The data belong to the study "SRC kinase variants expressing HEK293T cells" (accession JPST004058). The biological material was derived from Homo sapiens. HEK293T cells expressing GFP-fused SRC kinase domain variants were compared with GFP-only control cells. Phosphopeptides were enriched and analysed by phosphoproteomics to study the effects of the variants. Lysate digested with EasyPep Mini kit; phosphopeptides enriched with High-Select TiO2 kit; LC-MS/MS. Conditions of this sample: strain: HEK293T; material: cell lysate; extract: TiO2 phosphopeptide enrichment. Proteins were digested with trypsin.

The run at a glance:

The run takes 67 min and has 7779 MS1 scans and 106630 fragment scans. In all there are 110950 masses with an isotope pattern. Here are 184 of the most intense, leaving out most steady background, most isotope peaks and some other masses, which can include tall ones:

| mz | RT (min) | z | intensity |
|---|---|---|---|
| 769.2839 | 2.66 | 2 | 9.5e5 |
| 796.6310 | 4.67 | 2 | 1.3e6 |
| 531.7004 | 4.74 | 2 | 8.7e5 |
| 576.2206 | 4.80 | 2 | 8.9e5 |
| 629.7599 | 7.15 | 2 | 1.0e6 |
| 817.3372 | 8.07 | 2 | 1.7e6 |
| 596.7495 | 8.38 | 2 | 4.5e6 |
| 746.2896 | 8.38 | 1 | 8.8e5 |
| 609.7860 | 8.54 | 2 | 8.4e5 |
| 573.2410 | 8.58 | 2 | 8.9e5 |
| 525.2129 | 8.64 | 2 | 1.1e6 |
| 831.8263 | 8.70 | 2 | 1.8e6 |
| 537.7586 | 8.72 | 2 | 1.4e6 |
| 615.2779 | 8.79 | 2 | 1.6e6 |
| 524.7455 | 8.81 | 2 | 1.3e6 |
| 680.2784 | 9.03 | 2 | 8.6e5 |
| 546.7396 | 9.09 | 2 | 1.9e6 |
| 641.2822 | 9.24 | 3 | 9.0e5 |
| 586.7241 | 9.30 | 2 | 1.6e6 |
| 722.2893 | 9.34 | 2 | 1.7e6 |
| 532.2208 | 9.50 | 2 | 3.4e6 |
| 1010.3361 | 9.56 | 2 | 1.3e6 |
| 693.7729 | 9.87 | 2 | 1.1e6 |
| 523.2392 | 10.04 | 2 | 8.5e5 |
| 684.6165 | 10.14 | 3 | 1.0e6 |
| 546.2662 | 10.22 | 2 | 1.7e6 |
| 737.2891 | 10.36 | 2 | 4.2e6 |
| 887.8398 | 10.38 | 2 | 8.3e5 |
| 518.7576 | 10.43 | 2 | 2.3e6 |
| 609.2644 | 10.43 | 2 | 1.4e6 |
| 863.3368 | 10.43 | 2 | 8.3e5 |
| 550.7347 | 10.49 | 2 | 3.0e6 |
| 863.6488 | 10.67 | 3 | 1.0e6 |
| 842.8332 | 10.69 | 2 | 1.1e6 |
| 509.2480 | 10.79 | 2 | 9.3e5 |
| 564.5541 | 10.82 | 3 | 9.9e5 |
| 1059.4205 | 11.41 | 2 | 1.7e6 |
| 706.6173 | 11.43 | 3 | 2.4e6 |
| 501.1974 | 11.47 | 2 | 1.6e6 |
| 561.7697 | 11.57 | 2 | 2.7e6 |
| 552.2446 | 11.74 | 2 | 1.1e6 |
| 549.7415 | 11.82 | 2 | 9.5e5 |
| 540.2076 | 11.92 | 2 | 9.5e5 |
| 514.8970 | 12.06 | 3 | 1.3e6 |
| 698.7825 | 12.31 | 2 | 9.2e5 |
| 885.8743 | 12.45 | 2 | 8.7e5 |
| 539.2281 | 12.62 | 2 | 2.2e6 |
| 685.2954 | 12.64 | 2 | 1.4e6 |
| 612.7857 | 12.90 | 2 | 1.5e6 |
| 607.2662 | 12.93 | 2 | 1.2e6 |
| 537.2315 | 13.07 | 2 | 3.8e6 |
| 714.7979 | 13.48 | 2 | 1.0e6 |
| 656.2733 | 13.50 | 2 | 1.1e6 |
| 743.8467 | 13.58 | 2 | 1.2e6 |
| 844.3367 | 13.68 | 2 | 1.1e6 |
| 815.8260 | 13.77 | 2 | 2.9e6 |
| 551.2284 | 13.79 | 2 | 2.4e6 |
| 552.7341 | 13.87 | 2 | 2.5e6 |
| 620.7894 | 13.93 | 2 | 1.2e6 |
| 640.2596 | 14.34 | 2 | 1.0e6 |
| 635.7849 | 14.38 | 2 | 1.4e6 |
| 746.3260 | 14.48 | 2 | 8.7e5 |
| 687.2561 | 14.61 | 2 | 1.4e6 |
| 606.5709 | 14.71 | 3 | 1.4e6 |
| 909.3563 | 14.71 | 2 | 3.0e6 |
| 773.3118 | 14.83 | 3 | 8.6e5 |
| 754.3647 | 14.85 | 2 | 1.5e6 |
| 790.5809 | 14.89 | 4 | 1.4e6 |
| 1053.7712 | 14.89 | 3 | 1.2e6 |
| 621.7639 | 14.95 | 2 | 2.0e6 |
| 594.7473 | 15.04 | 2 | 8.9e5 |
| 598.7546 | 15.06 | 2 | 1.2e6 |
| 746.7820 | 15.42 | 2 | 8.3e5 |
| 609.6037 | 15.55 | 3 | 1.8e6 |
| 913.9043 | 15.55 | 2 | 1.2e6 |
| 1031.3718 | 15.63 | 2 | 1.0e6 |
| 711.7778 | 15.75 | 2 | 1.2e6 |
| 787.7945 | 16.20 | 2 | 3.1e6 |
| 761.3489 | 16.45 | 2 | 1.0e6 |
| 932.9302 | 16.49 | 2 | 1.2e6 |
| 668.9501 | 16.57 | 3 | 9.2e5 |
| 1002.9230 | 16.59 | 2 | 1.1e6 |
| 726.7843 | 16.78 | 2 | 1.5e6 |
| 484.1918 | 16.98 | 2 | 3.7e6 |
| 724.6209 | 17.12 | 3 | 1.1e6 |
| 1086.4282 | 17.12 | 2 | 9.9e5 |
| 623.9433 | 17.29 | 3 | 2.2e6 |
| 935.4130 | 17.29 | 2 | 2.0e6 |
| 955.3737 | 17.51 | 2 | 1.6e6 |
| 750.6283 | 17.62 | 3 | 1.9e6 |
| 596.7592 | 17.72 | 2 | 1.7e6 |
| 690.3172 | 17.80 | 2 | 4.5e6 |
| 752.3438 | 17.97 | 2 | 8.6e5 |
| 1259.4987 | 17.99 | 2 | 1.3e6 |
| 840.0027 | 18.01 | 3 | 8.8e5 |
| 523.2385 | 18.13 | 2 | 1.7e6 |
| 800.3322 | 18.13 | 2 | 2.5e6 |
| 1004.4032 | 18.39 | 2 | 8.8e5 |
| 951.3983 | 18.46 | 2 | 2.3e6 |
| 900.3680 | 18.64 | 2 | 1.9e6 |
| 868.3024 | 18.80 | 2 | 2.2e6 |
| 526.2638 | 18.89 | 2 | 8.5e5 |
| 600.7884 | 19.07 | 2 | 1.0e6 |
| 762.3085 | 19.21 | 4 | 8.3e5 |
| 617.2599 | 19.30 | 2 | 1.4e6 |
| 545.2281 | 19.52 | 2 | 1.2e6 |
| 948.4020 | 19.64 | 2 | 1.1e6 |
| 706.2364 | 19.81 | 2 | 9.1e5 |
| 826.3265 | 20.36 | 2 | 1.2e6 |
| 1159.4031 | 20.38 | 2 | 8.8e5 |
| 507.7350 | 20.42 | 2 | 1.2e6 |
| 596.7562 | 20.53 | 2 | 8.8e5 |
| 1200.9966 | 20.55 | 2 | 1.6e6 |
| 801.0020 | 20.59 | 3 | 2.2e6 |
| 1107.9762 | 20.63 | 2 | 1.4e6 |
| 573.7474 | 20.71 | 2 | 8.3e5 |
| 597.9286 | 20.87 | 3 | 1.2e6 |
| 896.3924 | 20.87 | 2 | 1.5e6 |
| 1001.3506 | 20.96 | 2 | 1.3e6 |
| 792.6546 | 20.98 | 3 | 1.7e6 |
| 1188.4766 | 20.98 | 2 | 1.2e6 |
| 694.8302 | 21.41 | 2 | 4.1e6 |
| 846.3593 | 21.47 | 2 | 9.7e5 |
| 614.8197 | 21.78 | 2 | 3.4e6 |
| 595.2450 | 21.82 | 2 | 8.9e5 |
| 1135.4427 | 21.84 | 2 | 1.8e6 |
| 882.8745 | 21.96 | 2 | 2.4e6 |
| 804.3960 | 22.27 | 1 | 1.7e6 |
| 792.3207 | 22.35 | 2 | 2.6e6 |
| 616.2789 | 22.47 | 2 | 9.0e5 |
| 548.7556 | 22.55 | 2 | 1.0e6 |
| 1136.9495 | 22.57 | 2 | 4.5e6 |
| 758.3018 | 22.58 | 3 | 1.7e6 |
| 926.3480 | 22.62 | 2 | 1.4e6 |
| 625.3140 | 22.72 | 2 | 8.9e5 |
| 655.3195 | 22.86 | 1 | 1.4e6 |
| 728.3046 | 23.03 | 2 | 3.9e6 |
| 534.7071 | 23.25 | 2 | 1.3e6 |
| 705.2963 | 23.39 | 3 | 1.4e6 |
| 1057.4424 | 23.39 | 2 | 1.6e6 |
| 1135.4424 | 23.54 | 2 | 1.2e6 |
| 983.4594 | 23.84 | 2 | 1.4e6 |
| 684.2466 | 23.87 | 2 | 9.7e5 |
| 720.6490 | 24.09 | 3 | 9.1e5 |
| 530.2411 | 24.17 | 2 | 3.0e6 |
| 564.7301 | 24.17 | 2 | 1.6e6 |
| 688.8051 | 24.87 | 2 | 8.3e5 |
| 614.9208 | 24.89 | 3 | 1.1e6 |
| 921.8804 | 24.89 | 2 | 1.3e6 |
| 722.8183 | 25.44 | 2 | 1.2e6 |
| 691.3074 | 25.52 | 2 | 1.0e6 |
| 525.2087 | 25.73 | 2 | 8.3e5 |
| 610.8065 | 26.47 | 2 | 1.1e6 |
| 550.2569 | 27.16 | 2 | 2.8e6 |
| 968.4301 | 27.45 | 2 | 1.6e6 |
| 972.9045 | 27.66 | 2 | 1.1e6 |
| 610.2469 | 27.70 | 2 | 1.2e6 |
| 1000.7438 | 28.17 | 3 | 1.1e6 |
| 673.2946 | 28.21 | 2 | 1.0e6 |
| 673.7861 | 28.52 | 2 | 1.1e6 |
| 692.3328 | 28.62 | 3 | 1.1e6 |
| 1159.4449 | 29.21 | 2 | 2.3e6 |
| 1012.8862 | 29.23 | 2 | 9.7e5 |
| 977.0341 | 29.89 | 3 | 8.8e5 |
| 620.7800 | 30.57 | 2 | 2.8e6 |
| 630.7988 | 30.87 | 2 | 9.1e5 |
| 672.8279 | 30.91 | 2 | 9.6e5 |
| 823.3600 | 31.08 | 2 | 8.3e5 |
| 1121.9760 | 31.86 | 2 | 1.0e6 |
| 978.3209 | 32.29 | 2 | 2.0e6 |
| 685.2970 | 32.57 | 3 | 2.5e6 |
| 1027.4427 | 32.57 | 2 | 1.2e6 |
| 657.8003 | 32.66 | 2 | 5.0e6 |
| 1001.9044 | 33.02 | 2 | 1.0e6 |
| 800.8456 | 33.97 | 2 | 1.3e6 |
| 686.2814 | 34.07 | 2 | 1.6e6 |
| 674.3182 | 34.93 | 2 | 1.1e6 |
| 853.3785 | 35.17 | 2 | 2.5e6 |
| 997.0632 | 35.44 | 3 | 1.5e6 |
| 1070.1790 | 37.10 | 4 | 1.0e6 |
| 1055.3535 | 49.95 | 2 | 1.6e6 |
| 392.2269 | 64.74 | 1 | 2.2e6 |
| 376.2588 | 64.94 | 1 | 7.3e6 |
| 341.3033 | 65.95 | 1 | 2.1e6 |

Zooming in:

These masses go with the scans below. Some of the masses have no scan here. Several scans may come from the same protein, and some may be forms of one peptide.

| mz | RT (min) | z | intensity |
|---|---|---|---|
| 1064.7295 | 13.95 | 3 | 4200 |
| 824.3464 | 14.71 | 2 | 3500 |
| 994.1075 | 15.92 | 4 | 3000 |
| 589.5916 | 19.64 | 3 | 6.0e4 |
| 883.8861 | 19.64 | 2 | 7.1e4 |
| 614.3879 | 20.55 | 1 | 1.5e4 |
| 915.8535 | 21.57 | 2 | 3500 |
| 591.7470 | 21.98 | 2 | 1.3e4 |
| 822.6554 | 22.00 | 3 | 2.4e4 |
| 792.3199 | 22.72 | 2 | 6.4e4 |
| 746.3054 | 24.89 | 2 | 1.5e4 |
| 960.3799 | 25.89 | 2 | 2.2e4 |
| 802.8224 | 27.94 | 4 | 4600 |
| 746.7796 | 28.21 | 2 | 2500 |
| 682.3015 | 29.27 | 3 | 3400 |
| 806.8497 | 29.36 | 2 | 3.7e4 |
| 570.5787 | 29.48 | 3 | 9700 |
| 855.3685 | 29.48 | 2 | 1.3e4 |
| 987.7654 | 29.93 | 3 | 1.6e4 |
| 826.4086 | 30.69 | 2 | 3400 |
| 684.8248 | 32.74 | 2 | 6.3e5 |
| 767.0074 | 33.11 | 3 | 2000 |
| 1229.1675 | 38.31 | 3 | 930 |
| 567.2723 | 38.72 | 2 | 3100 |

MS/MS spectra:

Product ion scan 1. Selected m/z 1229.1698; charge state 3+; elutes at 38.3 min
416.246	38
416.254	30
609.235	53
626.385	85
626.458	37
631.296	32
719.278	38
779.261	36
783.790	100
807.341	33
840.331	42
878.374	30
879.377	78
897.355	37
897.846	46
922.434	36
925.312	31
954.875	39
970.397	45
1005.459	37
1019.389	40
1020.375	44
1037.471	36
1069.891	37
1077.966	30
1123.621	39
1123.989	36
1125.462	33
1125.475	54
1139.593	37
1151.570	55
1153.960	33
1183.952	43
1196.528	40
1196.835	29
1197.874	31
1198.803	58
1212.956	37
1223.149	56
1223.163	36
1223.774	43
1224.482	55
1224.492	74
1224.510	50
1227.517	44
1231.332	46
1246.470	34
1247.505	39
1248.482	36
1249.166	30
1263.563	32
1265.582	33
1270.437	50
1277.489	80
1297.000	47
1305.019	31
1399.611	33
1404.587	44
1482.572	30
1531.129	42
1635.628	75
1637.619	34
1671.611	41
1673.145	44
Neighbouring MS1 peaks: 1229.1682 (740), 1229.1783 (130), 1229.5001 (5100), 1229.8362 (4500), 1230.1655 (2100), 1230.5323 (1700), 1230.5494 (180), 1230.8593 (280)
Peaks accounted for: y4 = 416.25; y6 = 626.39; y12^2 = 719.28; y13^2 = 783.79; y14^2 = 840.33; y15^2 = 897.36; y16^2 = 954.88; y17^2 = 1019.39; y20^2 = 1212.96; y24^2 = 1404.59; b5 = 609.24; b7 = 807.34; b8 = 878.37; y17-H3PO4^2 = 970.40; parent-H3PO4^3 = 1196.53; parent-H2O^3 = 1223.16
Peptide: YMAENPTAGVVQEEEEDNLEY(+79.97)DS(+79.97)DGNPIAPTK
How sure: probable, 90%
From: ATP-dependent RNA helicase DDX42 (DDX42, Q86XP3)

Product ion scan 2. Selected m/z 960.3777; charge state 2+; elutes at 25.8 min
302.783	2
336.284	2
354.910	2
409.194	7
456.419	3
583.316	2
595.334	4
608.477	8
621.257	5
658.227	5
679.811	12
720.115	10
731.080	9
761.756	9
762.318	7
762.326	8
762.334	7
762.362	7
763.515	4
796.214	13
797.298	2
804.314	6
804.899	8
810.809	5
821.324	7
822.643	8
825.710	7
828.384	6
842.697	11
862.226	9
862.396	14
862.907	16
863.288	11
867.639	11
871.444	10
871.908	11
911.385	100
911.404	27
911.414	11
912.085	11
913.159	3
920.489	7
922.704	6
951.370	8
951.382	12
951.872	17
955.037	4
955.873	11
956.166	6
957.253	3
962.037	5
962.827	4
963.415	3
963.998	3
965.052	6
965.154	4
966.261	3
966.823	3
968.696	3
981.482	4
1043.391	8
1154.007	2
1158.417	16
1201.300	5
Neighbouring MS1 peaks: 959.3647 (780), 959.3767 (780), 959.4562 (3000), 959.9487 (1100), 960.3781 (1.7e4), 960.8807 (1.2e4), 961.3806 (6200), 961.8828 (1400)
Peaks accounted for: y5 = 595.33; y6 = 762.33; b5 = 658.23; b9 = 1043.39; b10 = 1158.42; parent-H3PO4^2 = 911.39; parent-H2O^2 = 951.37; parent-H2O^2 isotope = 951.87
Peptide: S(+79.97)LS(+79.97)PLGGRDDS(+79.97)PVSHR
How sure: uncertain, 50%
Also possible: something unlisted (uncertain, 50%)
From: Cyclin-dependent kinase 13 (CDK13, Q14004), if the peptide is right

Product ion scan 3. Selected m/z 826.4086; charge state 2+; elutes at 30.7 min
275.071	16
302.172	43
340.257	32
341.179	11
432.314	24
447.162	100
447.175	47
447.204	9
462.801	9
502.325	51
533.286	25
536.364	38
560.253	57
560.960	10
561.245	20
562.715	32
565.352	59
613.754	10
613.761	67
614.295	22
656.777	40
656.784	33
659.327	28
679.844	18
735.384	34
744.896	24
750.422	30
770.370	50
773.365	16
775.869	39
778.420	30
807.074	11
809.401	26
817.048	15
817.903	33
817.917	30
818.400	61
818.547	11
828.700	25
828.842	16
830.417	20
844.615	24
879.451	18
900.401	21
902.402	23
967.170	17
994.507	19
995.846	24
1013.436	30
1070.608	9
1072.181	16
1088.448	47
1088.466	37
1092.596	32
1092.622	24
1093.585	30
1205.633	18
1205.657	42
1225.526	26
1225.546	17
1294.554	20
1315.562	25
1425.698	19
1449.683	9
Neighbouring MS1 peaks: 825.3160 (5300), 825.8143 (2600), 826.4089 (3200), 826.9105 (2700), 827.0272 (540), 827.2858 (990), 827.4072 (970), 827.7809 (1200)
Peaks accounted for: y3 = 447.16; y4 = 560.25; y5 = 659.33; y6 = 773.37; y7 = 902.40; y9 = 1088.47; y10 = 1225.53; y11^2 = 656.78; b3 = 340.26; b7 = 750.42; b8 = 879.45; b11 = 1205.66; y8-H2O = 1013.44; y11-H2O = 1294.55; parent-NH3^2 = 817.90; parent-NH3^2 isotope = 818.40
Peptide: ILLSHGEENVIY(+79.97)GK
How sure: secure, 99%
From: Caspase-7 (CASP7, P55210)

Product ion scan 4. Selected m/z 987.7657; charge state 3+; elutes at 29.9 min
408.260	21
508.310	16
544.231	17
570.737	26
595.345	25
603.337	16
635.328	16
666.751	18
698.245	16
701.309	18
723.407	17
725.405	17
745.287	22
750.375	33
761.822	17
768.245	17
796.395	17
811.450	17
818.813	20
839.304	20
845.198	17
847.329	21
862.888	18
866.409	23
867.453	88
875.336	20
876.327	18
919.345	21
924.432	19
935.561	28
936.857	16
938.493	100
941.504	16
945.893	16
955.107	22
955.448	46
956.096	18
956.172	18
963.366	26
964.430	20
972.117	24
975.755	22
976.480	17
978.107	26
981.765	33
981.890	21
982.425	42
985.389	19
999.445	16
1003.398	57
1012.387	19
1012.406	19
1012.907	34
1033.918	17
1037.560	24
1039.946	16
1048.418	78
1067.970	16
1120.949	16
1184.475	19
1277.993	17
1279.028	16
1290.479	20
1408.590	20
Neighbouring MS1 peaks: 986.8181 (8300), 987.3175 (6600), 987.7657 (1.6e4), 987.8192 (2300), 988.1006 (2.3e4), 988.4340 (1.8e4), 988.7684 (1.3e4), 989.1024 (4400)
Peaks accounted for: y4 = 508.31; y5 = 595.35; y6 = 723.41; y8 = 867.45; y9 = 938.49; y10 = 1037.56; y16^2 = 750.38; b5 = 701.31; b15^2 = 818.81; b16^2 = 847.33; b18^2 = 919.35; b20^2 = 1012.41; b26^2 = 1277.99; b20-H2O^2 = 1003.40; parent-H3PO4^3 = 955.11; parent-H2O^3 = 981.77; parent-H3PO4^3 isotope = 955.45; b20^2 isotope = 1012.91
Peptide: LTRY(+79.97)SQGDDDGSSSSGGSSVAGSQSTLFK
How sure: outside chance, 30%
Also possible: LTRYS(+79.97)QGDDDGSSSSGGSSVAGSQSTLFK (outside chance, 10%); LTRYSQGDDDGSSS(+79.97)SGGSSVAGSQSTLFK (outside chance, 10%); LTRYSQGDDDGSSSS(+79.97)GGSSVAGSQSTLFK (outside chance, 10%); something unlisted (uncertain, 40%)
From: SUN domain-containing protein 2 (SUN2, Q9UH99), if the peptide is right

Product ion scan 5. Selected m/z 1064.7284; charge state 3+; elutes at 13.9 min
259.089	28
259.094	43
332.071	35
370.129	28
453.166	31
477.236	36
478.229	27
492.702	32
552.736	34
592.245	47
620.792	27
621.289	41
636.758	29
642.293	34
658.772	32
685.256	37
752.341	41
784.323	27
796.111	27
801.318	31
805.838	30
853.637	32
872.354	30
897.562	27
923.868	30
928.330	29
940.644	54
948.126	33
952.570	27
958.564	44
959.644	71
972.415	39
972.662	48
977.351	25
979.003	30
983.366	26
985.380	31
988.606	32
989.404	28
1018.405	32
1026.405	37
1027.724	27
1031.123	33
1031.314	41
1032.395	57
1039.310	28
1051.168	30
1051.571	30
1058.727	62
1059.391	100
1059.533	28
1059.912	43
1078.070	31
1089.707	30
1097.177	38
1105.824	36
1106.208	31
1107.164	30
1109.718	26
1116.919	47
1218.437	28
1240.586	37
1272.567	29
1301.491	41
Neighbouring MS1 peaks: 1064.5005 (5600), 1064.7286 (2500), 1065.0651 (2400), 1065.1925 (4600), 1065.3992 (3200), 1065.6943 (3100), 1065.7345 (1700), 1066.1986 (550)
Peaks accounted for: y5 = 477.24; y15^2 = 801.32; y20^2 = 1116.92; b2 = 259.09; b10 = 1218.44; y10-NH3 = 1032.40; y15-H3PO4^2 = 752.34; y23-NH3^2 = 1301.49; b3-H2O = 370.13; parent-H2O^3 = 1058.73
Peptide: EEEEGQEEEEEEDEGAKS(+79.97)DQAEEGGSEK
How sure: uncertain, 55%
Also possible: something unlisted (uncertain, 45%)
From: Neurofilament medium polypeptide (NEFM, P07197), if the peptide is right

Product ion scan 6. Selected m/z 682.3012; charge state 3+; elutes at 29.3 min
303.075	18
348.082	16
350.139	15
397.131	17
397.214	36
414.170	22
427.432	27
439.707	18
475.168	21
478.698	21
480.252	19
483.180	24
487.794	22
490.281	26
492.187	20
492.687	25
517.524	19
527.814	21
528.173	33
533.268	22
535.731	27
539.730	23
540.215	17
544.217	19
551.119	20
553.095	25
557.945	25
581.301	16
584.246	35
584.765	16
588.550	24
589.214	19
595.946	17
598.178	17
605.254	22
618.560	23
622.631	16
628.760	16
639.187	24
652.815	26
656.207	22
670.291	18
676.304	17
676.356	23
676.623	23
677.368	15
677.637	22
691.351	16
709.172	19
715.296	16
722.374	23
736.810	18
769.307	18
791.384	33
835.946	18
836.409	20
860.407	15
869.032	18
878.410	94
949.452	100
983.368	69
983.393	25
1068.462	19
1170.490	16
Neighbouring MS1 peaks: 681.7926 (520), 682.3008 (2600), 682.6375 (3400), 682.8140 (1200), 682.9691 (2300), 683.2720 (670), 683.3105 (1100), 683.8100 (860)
Peaks accounted for: y4 = 490.28; y6 = 676.36; y7 = 791.38; y8 = 878.41; y8^2 = 439.71; y9 = 949.45; b4 = 589.21; b7 = 983.37; b7^2 = 492.19; b9^2 = 584.25; y8-H2O = 860.41; b7-H2O^2 = 483.18; b8-H2O^2 = 539.73; b8-NH3^2 = 540.22; b13-H2O^2 = 769.31; parent-H2O^3 = 676.30; parent-NH3^3 = 676.62; b7^2 isotope = 492.69
Peptide: Y(+79.97)MLTHQELASDGEIETK
How sure: favoured, 70%
Also possible: YMLT(+79.97)HQELASDGEIETK (outside chance, 20%)
From: Kinesin-like protein KIF23 (KIF23, Q02241)

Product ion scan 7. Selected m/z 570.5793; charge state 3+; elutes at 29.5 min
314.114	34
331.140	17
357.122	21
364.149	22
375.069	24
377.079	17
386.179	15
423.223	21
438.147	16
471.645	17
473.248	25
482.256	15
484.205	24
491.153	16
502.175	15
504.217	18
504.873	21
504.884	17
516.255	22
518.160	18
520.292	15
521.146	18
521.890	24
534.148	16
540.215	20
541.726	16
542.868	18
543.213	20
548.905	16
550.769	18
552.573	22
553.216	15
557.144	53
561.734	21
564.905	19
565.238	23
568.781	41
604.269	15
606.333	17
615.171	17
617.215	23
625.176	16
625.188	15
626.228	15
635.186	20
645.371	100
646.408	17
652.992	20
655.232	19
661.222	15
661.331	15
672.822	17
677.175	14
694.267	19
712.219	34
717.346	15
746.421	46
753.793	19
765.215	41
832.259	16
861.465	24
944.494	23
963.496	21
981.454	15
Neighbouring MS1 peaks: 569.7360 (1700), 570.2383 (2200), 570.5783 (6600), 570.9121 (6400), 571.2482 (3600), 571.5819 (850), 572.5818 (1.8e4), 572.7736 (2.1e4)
Peaks accounted for: y5 = 645.37; y6 = 746.42; y10^2 = 568.78; y12^3 = 504.22; b3 = 331.14; y8-H2O = 944.49; y9-H2O^2 = 516.26; b3-NH3 = 314.11; b4-NH3 = 557.14; b7-NH3 = 832.26; parent-NH3^3 = 564.91; internal DTF = 364.15; internal FTH = 386.18; parent-NH3^3 isotope = 565.24
Peptide: QAMY(+79.97)SSTDTFTHLK
How sure: probable, 90%
From: Histone-lysine N-methyltransferase 2C (KMT2C, Q8NEZ4)

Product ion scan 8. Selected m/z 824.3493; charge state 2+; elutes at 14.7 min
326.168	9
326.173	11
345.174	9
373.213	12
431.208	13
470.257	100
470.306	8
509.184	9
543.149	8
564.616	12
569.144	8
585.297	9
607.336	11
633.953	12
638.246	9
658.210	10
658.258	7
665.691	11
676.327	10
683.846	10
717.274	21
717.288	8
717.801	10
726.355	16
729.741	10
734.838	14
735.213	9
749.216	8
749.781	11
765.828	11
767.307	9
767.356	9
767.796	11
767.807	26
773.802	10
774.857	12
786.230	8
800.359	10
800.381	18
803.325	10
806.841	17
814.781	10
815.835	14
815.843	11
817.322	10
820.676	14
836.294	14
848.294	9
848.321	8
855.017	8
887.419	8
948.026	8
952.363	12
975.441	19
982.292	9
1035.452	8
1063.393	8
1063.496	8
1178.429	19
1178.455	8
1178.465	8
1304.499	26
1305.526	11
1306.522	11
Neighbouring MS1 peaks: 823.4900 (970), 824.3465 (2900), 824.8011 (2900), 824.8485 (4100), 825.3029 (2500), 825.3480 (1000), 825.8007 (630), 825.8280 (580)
Peaks accounted for: y3 = 373.21; y4 = 470.26; y5 = 585.30; y7 = 800.38; y8 = 887.42; y11 = 1304.50; y12^2 = 717.27; y13^2 = 767.80; b4 = 431.21; b7 = 848.32; b9 = 1063.39; b10 = 1178.43; b3-H2O = 326.17; parent-NH3^2 = 815.84
Peptide: LTESY(+79.97)SSSQDPPEK
How sure: favoured, 80%
Also possible: LTESYS(+79.97)SSQDPPEK (outside chance, 15%)
From: Ubiquitin-like modifier-activating enzyme 1 (UBA1, P22314)

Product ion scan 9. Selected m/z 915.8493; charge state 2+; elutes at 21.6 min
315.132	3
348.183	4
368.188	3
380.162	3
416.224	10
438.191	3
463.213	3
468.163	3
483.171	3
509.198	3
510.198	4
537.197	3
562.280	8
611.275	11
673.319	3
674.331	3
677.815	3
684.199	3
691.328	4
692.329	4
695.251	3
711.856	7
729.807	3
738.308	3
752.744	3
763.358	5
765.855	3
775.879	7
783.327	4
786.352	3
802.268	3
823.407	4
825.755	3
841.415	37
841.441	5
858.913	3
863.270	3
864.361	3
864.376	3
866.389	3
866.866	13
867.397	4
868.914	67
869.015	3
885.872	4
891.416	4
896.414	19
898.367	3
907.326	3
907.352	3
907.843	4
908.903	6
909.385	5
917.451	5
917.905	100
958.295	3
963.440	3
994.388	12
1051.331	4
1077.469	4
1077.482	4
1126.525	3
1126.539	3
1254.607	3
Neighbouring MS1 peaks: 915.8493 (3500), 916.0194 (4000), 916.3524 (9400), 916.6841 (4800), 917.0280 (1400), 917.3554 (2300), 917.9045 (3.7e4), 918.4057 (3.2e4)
Peaks accounted for: y3 = 348.18; y4 = 463.21; y5 = 562.28; y6 = 691.33; y8 = 891.42; y10 = 1077.47; y6-H2O = 673.32; y14-H3PO4^2 = 738.31; b9-H2O = 1051.33; parent-H3PO4^2 = 866.87; parent-NH3^2 = 907.33
Peptide: EQS(+79.97)AEEDAEAEVDNSK
How sure: probable, 90%
From: Histone-lysine N-methyltransferase 2C (KMT2C, Q8NEZ4)

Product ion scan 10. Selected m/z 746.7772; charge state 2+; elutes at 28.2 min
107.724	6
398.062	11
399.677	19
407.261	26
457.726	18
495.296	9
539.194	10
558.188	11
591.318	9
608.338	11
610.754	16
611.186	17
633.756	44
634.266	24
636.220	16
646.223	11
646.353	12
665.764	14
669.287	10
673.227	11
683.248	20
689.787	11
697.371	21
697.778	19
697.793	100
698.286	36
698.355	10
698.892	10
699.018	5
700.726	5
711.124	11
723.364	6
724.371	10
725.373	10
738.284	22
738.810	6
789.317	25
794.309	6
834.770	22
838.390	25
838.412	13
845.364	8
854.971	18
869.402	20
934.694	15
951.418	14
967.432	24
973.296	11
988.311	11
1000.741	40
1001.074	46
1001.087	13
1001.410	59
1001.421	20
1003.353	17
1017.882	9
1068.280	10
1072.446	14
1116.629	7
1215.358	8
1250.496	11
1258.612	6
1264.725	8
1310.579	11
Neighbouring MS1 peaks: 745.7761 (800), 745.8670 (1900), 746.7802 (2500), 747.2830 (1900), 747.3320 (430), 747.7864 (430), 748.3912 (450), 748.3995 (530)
Peaks accounted for: y3 = 407.26; y5 = 608.34; y6 = 723.36; y7 = 838.39; y8 = 967.43; y11-H3PO4^2 = 633.76; b10-H3PO4 = 988.31; b10-H2O = 1068.28
Peptide: GADS(+79.97)DEDDNSFLK
How sure: secure, 99%
From: LIM domain and actin-binding protein 1 (LIMA1, Q9UHB6)

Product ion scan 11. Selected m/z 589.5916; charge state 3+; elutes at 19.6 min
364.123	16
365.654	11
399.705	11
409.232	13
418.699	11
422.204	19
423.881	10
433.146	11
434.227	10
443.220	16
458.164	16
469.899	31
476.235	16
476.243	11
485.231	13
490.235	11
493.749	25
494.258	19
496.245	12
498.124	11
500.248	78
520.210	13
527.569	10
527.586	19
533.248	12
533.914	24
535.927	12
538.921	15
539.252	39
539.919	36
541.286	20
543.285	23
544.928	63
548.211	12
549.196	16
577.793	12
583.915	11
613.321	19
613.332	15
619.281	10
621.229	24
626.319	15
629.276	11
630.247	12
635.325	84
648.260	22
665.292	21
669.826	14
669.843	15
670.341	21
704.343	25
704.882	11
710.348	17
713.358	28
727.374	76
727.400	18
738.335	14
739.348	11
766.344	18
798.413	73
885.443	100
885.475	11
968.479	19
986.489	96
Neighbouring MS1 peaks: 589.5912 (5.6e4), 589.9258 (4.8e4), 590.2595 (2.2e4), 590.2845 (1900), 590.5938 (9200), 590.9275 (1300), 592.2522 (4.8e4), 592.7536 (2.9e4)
Peaks accounted for: y4 = 500.25; y5 = 613.33; y6 = 727.37; y7 = 798.41; y7^2 = 399.71; y8 = 885.44; y9 = 986.49; y9^2 = 493.75; y10^2 = 543.29; y12^2 = 635.33; b4 = 498.12; y6-NH3 = 710.35; y9-H2O = 968.48; y9-NH3^2 = 485.23; y11-H2O^2 = 577.79; y12-H2O^2 = 626.32; y13-H3PO4^2 = 669.84; y14-H3PO4^2 = 713.36; parent-NH3^3 = 583.92; y13-H3PO4^2 isotope = 670.34
Peptide: ENSS(+79.97)PSVTSANLDHTK
How sure: probable, 85%
Also possible: ENS(+79.97)SPSVTSANLDHTK (outside chance, 5%); ENSSPS(+79.97)VTSANLDHTK (outside chance, 5%)
From: Cyclin-K (CCNK, O75909)

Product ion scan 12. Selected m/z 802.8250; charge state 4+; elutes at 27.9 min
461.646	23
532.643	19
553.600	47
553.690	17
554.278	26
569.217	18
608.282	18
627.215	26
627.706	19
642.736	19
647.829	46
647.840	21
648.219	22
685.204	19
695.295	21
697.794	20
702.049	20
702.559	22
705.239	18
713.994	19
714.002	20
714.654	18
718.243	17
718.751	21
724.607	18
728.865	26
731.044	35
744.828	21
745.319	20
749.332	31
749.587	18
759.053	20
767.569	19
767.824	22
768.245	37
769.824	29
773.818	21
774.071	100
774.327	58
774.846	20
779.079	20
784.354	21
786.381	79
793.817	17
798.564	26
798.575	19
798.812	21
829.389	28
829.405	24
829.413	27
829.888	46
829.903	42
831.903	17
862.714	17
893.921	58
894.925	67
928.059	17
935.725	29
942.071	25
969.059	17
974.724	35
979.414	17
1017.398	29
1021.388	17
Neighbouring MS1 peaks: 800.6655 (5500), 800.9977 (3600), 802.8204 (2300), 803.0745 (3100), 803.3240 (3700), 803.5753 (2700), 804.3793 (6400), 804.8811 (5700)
Peaks accounted for: y9^2 = 554.28; y12^2 = 728.87; y14^2 = 829.41; y15^2 = 893.92; y25^4 = 731.04; y26^3 = 1017.40; b7 = 768.25; parent-NH3^4 = 798.56; parent-NH3^4 isotope = 798.81; y14^2 isotope = 829.90
Peptide: GTEPS(+79.97)TDGETS(+79.97)EAESNYSVSEHHDTILR
How sure: outside chance, 15%
Also possible: GTEPS(+79.97)TDGET(+79.97)SEAESNYSVSEHHDTILR (outside chance, 10%); GT(+79.97)EPSTDGETS(+79.97)EAESNYSVSEHHDTILR (outside chance, 5%); GTEPST(+79.97)DGETS(+79.97)EAESNYSVSEHHDTILR (outside chance, 5%); something unlisted (favoured, 65%)
From: Deoxynucleotidyltransferase terminal-interacting protein 2 (DNTTIP2, Q5QJE6), if the peptide is right

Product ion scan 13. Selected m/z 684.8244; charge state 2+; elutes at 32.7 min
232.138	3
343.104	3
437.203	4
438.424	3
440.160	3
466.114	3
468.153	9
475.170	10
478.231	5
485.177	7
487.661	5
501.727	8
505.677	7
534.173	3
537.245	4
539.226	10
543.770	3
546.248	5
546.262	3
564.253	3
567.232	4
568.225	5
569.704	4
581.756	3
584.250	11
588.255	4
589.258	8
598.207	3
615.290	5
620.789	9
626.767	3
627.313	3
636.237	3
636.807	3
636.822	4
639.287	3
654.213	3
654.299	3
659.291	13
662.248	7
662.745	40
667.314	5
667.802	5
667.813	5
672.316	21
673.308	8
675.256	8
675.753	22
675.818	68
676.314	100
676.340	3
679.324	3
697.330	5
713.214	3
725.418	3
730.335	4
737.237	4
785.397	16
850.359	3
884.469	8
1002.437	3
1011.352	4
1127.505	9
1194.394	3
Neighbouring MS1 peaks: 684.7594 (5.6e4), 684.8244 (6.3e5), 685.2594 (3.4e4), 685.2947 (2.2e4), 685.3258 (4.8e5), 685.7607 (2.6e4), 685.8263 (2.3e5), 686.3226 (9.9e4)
Peaks accounted for: y4 = 478.23; y5 = 615.29; y6 = 672.32; y7 = 785.40; y8 = 884.47; y9 = 1127.51; y9^2 = 564.25; y10^2 = 620.79; b3 = 485.18; b4 = 584.25; b5 = 697.33; b9^2 = 546.25; y6-H2O = 654.30; b3-NH3 = 468.15; b4-NH3 = 567.23; b5-H2O = 679.32; b7-H2O^2 = 437.20; b8-H2O = 1002.44; b8-H2O^2 = 501.73; b9-H2O^2 = 537.25; parent-H2O^2 = 675.82; parent-NH3^2 = 676.31; internal Y(+79.97)V = 343.10
Peptide: QLY(+79.97)VLGHEAMK
How sure: secure, 99%
From: Ubiquitin-like modifier-activating enzyme 1 (UBA1, P22314)

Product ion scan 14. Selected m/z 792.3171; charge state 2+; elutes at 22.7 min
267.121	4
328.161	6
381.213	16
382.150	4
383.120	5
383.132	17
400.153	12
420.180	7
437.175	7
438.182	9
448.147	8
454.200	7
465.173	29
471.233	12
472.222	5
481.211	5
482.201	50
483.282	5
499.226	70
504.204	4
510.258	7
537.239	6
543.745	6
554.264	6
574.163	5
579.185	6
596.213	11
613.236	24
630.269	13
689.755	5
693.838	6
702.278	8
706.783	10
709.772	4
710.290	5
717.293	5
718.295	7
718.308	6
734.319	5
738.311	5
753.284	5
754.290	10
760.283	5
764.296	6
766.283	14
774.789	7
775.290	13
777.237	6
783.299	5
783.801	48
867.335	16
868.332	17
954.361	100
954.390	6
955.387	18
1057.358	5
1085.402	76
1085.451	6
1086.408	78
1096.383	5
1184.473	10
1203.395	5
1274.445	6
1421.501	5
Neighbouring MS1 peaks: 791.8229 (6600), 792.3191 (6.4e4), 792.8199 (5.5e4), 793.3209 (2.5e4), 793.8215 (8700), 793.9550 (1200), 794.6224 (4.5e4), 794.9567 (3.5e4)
Peaks accounted for: y3 = 381.21; y4 = 510.26; y5 = 753.28; y6 = 867.34; y7 = 954.36; y8 = 1085.40; y9 = 1184.47; y11^2 = 706.78; b4 = 400.15; b5 = 499.23; b6 = 630.27; b7 = 717.29; b10 = 1203.40; b11 = 1274.45; b4-H2O = 382.15; b4-NH3 = 383.13; b5-H2O = 481.21; b5-NH3 = 482.20; b6-NH3 = 613.24; b9-NH3 = 1057.36; a5 = 471.23; parent-H2O^2 = 783.30; parent-NH3^2 = 783.80; internal NNV = 328.16; y6 isotope = 868.33; y8 isotope = 1086.41
Peptide: GNNNVMSNY(+79.97)EAYK
How sure: secure, 99%
From: ATP-dependent RNA helicase DDX42 (DDX42, Q86XP3)

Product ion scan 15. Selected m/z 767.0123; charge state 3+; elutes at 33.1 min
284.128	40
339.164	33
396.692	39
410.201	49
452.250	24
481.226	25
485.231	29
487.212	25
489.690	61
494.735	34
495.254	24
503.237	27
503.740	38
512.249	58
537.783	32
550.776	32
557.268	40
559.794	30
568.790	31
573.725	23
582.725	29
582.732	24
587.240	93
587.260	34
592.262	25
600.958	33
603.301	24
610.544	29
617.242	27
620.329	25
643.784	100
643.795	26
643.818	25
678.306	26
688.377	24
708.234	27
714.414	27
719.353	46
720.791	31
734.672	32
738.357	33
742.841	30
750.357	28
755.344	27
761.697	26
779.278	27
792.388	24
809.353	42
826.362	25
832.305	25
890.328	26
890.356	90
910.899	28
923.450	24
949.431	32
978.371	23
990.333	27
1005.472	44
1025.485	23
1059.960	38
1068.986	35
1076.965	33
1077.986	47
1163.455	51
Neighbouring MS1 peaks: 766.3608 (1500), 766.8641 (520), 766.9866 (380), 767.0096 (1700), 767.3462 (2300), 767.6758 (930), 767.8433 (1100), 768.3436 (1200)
Peaks accounted for: y5 = 708.23; y6 = 779.28; y8 = 978.37; y8^2 = 489.69; y10 = 1163.46; b19^2 = 1076.97; y7-H3PO4 = 809.35; y10-NH3^2 = 573.73; b3-NH3 = 339.16; b4-NH3 = 410.20; b5-NH3 = 557.27; b6-H2O = 719.35; b9-H2O = 1005.47
Peptide: QQVAFYGQTLGQAQAHS(+79.97)QEQ
How sure: probable, 90%
From: Far upstream element-binding protein 3 (FUBP3, Q96I24)

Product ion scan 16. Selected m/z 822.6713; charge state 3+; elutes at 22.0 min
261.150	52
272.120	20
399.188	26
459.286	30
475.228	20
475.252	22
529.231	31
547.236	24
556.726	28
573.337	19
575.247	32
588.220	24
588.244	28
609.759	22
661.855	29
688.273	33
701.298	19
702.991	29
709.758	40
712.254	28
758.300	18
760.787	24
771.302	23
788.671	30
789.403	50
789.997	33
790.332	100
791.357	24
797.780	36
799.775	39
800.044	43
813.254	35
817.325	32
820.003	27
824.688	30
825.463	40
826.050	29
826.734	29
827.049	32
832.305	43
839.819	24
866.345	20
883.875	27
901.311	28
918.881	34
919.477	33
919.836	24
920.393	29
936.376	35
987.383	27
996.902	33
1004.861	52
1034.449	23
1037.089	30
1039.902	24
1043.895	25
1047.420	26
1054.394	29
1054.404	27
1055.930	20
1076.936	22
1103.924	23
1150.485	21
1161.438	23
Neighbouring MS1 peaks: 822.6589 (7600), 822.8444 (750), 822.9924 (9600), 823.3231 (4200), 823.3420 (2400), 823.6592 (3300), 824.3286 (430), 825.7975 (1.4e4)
Peaks accounted for: nothing assigned
Peptide: none found

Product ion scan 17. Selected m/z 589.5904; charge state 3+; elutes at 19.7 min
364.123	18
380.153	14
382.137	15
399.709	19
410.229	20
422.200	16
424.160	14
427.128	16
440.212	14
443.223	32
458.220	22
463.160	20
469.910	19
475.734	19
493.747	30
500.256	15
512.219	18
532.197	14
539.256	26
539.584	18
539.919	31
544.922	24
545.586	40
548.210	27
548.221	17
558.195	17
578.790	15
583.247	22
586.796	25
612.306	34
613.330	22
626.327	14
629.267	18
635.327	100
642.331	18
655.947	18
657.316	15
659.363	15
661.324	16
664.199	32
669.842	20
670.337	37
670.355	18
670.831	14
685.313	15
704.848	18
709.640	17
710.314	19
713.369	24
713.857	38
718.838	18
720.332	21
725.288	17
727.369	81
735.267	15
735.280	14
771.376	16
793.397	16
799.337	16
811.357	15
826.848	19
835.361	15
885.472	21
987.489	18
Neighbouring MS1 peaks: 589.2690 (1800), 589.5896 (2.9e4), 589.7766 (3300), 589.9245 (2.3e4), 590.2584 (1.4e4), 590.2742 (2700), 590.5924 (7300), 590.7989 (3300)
Same precursor as scan 11 and at about the same time. Recurring here: scan 11's y4, y5, y6, y7^2, y9^2 and y12^2.
Peaks accounted for: y4 = 500.26; y5 = 613.33; y6 = 727.37; y7^2 = 399.71; y8^2 = 443.22; y9^2 = 493.75; y11^2 = 586.80; y12^2 = 635.33; y13^2 = 718.84; y12-H2O^2 = 626.33; y13-H3PO4^2 = 669.84; y13-NH3^2 = 710.31; b6-H2O = 664.20
Peptide: ENSS(+79.97)PSVTSANLDHTK
How sure: probable, 90%
Also possible: ENS(+79.97)SPSVTSANLDHTK (outside chance, 10%)
From: Cyclin-K (CCNK, O75909)

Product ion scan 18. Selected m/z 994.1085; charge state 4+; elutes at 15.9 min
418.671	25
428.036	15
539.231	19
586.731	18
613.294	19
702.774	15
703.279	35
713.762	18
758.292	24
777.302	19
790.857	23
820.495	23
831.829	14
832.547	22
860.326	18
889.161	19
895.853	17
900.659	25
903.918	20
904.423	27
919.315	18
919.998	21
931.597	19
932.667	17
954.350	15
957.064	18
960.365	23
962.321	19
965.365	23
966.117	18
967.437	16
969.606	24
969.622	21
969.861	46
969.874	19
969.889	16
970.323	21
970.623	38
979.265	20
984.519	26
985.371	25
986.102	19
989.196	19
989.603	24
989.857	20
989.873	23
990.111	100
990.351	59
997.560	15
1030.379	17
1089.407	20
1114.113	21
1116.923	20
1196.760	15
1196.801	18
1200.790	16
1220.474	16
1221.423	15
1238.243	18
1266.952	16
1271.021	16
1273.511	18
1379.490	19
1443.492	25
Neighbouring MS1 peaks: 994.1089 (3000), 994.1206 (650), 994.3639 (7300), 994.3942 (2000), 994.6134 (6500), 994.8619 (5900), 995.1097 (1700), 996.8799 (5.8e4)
Peaks accounted for: y21^2 = 1221.42; y24^3 = 919.32; y25^3 = 962.32; b8 = 960.37; b9 = 1089.41; b13-NH3^2 = 758.29; b22-NH3^2 = 1266.95; parent-H3PO4^4 = 969.62; parent-H2O^4 = 989.60; parent-NH3^4 = 989.86; parent-H3PO4^4 isotope = 969.87
Peptide: EEEGEKEEEEGQEEEEEEDEGAKS(+79.97)DQAEEGGS(+79.97)EK
How sure: uncertain, 60%
Also possible: something unlisted (uncertain, 40%)
From: Neurofilament medium polypeptide (NEFM, P07197), if the peptide is right

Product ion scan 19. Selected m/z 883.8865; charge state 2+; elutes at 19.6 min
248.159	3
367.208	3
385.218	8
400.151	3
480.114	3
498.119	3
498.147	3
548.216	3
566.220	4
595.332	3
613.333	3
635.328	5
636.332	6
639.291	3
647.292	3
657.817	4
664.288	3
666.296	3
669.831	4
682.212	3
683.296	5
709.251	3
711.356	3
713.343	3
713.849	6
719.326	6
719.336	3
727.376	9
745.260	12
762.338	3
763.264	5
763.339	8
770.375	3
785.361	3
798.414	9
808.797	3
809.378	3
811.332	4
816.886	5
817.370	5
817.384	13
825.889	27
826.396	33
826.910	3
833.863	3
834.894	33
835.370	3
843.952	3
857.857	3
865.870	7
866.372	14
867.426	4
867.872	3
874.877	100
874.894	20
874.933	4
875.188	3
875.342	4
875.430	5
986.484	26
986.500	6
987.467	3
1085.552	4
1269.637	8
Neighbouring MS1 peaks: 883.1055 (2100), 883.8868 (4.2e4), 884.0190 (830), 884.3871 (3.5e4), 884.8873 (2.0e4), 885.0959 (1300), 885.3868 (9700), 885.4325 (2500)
Same neutral mass as scan 11, at another charge and at about the same time. Recurring here: that scan's b4, y5, y6, y7, y9 and y12^2.
Peaks accounted for: y2 = 248.16; y3 = 385.22; y5 = 613.33; y6 = 727.38; y7 = 798.41; y9 = 986.48; y10 = 1085.55; y12 = 1269.64; y12^2 = 635.33; y14^2 = 762.34; b4 = 498.12; b6 = 682.21; y3-H2O = 367.21; y5-H2O = 595.33; y8-H2O = 867.43; y13-H3PO4^2 = 669.83; y14-H3PO4^2 = 713.34; y15-H3PO4^2 = 770.38; b4-H3PO4 = 400.15; b4-H2O = 480.11; b7-H3PO4 = 683.30; b7-H2O = 763.26; parent-H3PO4^2 = 834.89; parent-H2O^2 = 874.88
Peptide: ENSS(+79.97)PSVTSANLDHTK
How sure: probable, 95%
From: Cyclin-K (CCNK, O75909)

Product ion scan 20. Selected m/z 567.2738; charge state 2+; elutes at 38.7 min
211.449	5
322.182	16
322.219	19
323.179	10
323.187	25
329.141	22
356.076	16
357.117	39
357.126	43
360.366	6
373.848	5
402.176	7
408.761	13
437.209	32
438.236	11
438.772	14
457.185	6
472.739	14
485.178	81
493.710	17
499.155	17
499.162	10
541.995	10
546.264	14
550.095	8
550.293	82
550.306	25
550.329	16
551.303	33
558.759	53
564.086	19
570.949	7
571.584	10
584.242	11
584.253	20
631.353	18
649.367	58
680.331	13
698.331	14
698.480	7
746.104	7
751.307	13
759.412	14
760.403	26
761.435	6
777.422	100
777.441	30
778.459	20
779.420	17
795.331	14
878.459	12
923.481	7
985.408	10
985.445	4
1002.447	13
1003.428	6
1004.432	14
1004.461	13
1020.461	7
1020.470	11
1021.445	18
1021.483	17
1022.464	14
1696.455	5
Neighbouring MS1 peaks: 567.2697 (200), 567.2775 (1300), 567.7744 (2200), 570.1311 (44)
Peaks accounted for: y2 = 322.18; y3 = 437.21; y4 = 550.29; y5 = 649.37; y6 = 777.42; y7 = 1020.46; b2 = 357.12; b3 = 485.18; b4 = 584.25; y5-H2O = 631.35; y6-H2O = 759.41; y6-NH3 = 760.40; y7-H2O = 1002.45; y7-NH3 = 1003.43; b6-NH3 = 795.33; a3 = 457.19; parent-NH3^2 = 558.76; internal Y(+79.97)QVL = 584.24
Peptide: IY(+79.97)QVLDFR
How sure: secure, 99%
From: General transcription factor 3C polypeptide 5 (GTF3C5, Q9Y5Q8)

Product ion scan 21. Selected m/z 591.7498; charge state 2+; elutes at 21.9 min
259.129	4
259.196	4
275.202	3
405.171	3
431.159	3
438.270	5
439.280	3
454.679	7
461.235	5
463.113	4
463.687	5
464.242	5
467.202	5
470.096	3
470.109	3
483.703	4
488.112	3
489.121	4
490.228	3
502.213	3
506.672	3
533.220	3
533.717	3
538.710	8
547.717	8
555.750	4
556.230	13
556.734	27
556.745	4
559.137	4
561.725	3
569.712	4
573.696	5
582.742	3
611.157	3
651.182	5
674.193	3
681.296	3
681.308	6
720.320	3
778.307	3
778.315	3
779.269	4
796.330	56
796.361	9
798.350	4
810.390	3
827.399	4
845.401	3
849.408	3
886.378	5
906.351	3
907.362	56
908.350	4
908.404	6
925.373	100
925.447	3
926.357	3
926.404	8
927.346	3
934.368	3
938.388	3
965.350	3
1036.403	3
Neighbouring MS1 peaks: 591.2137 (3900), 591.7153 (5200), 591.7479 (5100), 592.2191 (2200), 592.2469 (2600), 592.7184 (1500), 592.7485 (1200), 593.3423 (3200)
Peaks accounted for: y2 = 275.20; y3 = 438.27; y4 = 681.30; y5 = 796.33; y6 = 925.37; y7^2 = 556.23; y5-H2O = 778.32; y6-H2O = 907.36; y6-NH3 = 908.35; y6-NH3^2 = 454.68; y7-NH3^2 = 547.72; parent-H2O^2 = 582.74; internal WED = 431.16
Peptide: AWEDY(+79.97)YKK
How sure: probable, 95%
From: Far upstream element-binding protein 3 (FUBP3, Q96I24)

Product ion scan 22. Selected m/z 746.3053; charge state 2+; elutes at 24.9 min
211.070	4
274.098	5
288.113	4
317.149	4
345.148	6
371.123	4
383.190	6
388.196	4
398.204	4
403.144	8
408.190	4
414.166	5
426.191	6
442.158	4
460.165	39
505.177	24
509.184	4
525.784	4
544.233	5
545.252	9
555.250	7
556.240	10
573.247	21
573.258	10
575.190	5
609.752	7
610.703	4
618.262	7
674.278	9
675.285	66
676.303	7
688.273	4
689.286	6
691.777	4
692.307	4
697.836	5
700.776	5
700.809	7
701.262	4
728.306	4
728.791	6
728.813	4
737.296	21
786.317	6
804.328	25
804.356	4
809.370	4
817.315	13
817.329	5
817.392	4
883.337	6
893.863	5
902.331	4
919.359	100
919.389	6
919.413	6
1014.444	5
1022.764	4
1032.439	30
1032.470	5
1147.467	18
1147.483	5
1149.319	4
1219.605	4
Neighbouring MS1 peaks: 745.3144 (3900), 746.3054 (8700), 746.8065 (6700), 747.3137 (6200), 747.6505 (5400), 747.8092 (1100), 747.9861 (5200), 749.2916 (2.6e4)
Peaks accounted for: y3 = 505.18; y4 = 618.26; y5 = 675.29; y6 = 804.33; y7 = 919.36; y8 = 1032.44; y9 = 1147.47; y10^2 = 609.75; y11^2 = 674.28; b3 = 274.10; b5 = 460.17; b6 = 573.25; b7 = 688.27; b8 = 817.32; y6-H2O = 786.32; y7-NH3 = 902.33; y8-H2O = 1014.44; b5-H2O = 442.16; b6-H2O = 555.25; a6 = 545.25; parent-H2O^2 = 737.30; internal SEAD = 403.14
Peptide: GSEADIDEGLY(+79.97)SR
How sure: secure, 99%
From: Ubiquitin-like modifier-activating enzyme 1 (UBA1, P22314)

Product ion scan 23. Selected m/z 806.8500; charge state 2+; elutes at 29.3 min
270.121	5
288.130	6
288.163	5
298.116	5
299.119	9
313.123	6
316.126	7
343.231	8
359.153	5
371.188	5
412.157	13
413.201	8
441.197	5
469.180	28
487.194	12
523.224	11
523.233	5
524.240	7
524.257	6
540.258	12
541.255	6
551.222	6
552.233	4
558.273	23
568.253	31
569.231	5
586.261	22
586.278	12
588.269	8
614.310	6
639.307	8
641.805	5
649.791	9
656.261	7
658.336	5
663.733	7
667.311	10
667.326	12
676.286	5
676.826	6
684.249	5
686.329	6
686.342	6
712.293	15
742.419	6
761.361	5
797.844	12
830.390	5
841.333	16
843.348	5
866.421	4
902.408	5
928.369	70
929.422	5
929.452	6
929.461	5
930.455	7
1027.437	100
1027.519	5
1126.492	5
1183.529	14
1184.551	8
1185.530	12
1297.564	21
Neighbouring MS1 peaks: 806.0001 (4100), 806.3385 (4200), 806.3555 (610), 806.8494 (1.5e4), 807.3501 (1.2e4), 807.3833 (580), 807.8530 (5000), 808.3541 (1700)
Peaks accounted for: y3 = 343.23; y6 = 712.29; y7 = 841.33; y8 = 928.37; y9 = 1027.44; y10 = 1126.49; y11 = 1183.53; y12 = 1297.56; b2 = 316.13; b4 = 487.19; b5 = 586.26; y6-H3PO4 = 614.31; y8-H3PO4 = 830.39; y9-H3PO4 = 929.46; b2-H2O = 298.12; b3-H2O = 412.16; b4-H2O = 469.18; b5-H2O = 568.25; b5-NH3 = 569.23; b6-H2O = 667.33; a2 = 288.13; parent-H2O^2 = 797.84
Peptide: EWNGVVSESDS(+79.97)PVK
How sure: probable, 85%
Also possible: EWNGVVSES(+79.97)DSPVK (outside chance, 10%)
From: DNA ligase 1 (LIG1, P18858)

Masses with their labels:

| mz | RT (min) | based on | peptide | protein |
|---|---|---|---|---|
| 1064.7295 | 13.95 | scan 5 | EEEEGQEEEEEEDEGAKS(+79.97)DQAEEGGSEK (uncertain) | NEFM, if the peptide is right |
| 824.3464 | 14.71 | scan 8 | LTESY(+79.97)SSSQDPPEK (site uncertain) | UBA1 |
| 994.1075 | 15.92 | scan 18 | EEEGEKEEEEGQEEEEEEDEGAKS(+79.97)DQAEEGGS(+79.97)EK (uncertain) | NEFM, if the peptide is right |
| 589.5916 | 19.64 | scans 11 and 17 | ENSS(+79.97)PSVTSANLDHTK (site uncertain) | CCNK |
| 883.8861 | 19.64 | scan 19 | ENSS(+79.97)PSVTSANLDHTK | CCNK |
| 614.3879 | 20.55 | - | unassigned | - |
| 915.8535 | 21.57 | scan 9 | EQS(+79.97)AEEDAEAEVDNSK | KMT2C |
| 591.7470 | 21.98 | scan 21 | AWEDY(+79.97)YKK | FUBP3 |
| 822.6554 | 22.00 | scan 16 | unassigned | - |
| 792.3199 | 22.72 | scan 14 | GNNNVMSNY(+79.97)EAYK | DDX42 |
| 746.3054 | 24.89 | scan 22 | GSEADIDEGLY(+79.97)SR | UBA1 |
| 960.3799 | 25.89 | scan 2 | S(+79.97)LS(+79.97)PLGGRDDS(+79.97)PVSHR (uncertain) | CDK13, if the peptide is right |
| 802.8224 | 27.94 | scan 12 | GTEPS(+79.97)TDGETS(+79.97)EAESNYSVSEHHDTILR (only a guess) | DNTTIP2, if the peptide is right |
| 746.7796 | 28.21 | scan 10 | GADS(+79.97)DEDDNSFLK | LIMA1 |
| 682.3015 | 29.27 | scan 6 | Y(+79.97)MLTHQELASDGEIETK (site uncertain) | KIF23 |
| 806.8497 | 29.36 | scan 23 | EWNGVVSESDS(+79.97)PVK (site uncertain) | LIG1 |
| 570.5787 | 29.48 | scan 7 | QAMY(+79.97)SSTDTFTHLK | KMT2C |
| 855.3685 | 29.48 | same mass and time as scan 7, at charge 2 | QAMY(+79.97)SSTDTFTHLK | KMT2C |
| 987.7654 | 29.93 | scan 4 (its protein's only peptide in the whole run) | LTRY(+79.97)SQGDDDGSSSSGGSSVAGSQSTLFK (only a guess) | SUN2, if the peptide is right (rests on one peptide) |
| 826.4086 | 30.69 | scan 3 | ILLSHGEENVIY(+79.97)GK | CASP7 |
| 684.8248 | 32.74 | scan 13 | QLY(+79.97)VLGHEAMK | UBA1 |
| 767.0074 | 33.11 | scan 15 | QQVAFYGQTLGQAQAHS(+79.97)QEQ | FUBP3 |
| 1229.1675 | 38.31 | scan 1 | YMAENPTAGVVQEEEEDNLEY(+79.97)DS(+79.97)DGNPIAPTK | DDX42 |
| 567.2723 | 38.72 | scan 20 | IY(+79.97)QVLDFR | GTF3C5 |

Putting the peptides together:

- Scans 1 and 14: 2 peptides of ATP-dependent RNA helicase DDX42 (DDX42, Q86XP3). These scans cover residues 163-194 and 674-686 of its 938 residues.
- Scans 7 and 9: 2 peptides of Histone-lysine N-methyltransferase 2C (KMT2C, Q8NEZ4). These scans cover residues 87-102 and 3876-3889 of its 4911 residues.
- Scans 8, 13 and 22: 3 peptides of Ubiquitin-like modifier-activating enzyme 1 (UBA1, P22314). These scans cover residues 45-68 and 614-627 of its 1058 residues.
- Scans 15 and 21: 2 peptides of Far upstream element-binding protein 3 (FUBP3, Q96I24). These scans cover residues 519-526 and 553-572 of its 572 residues.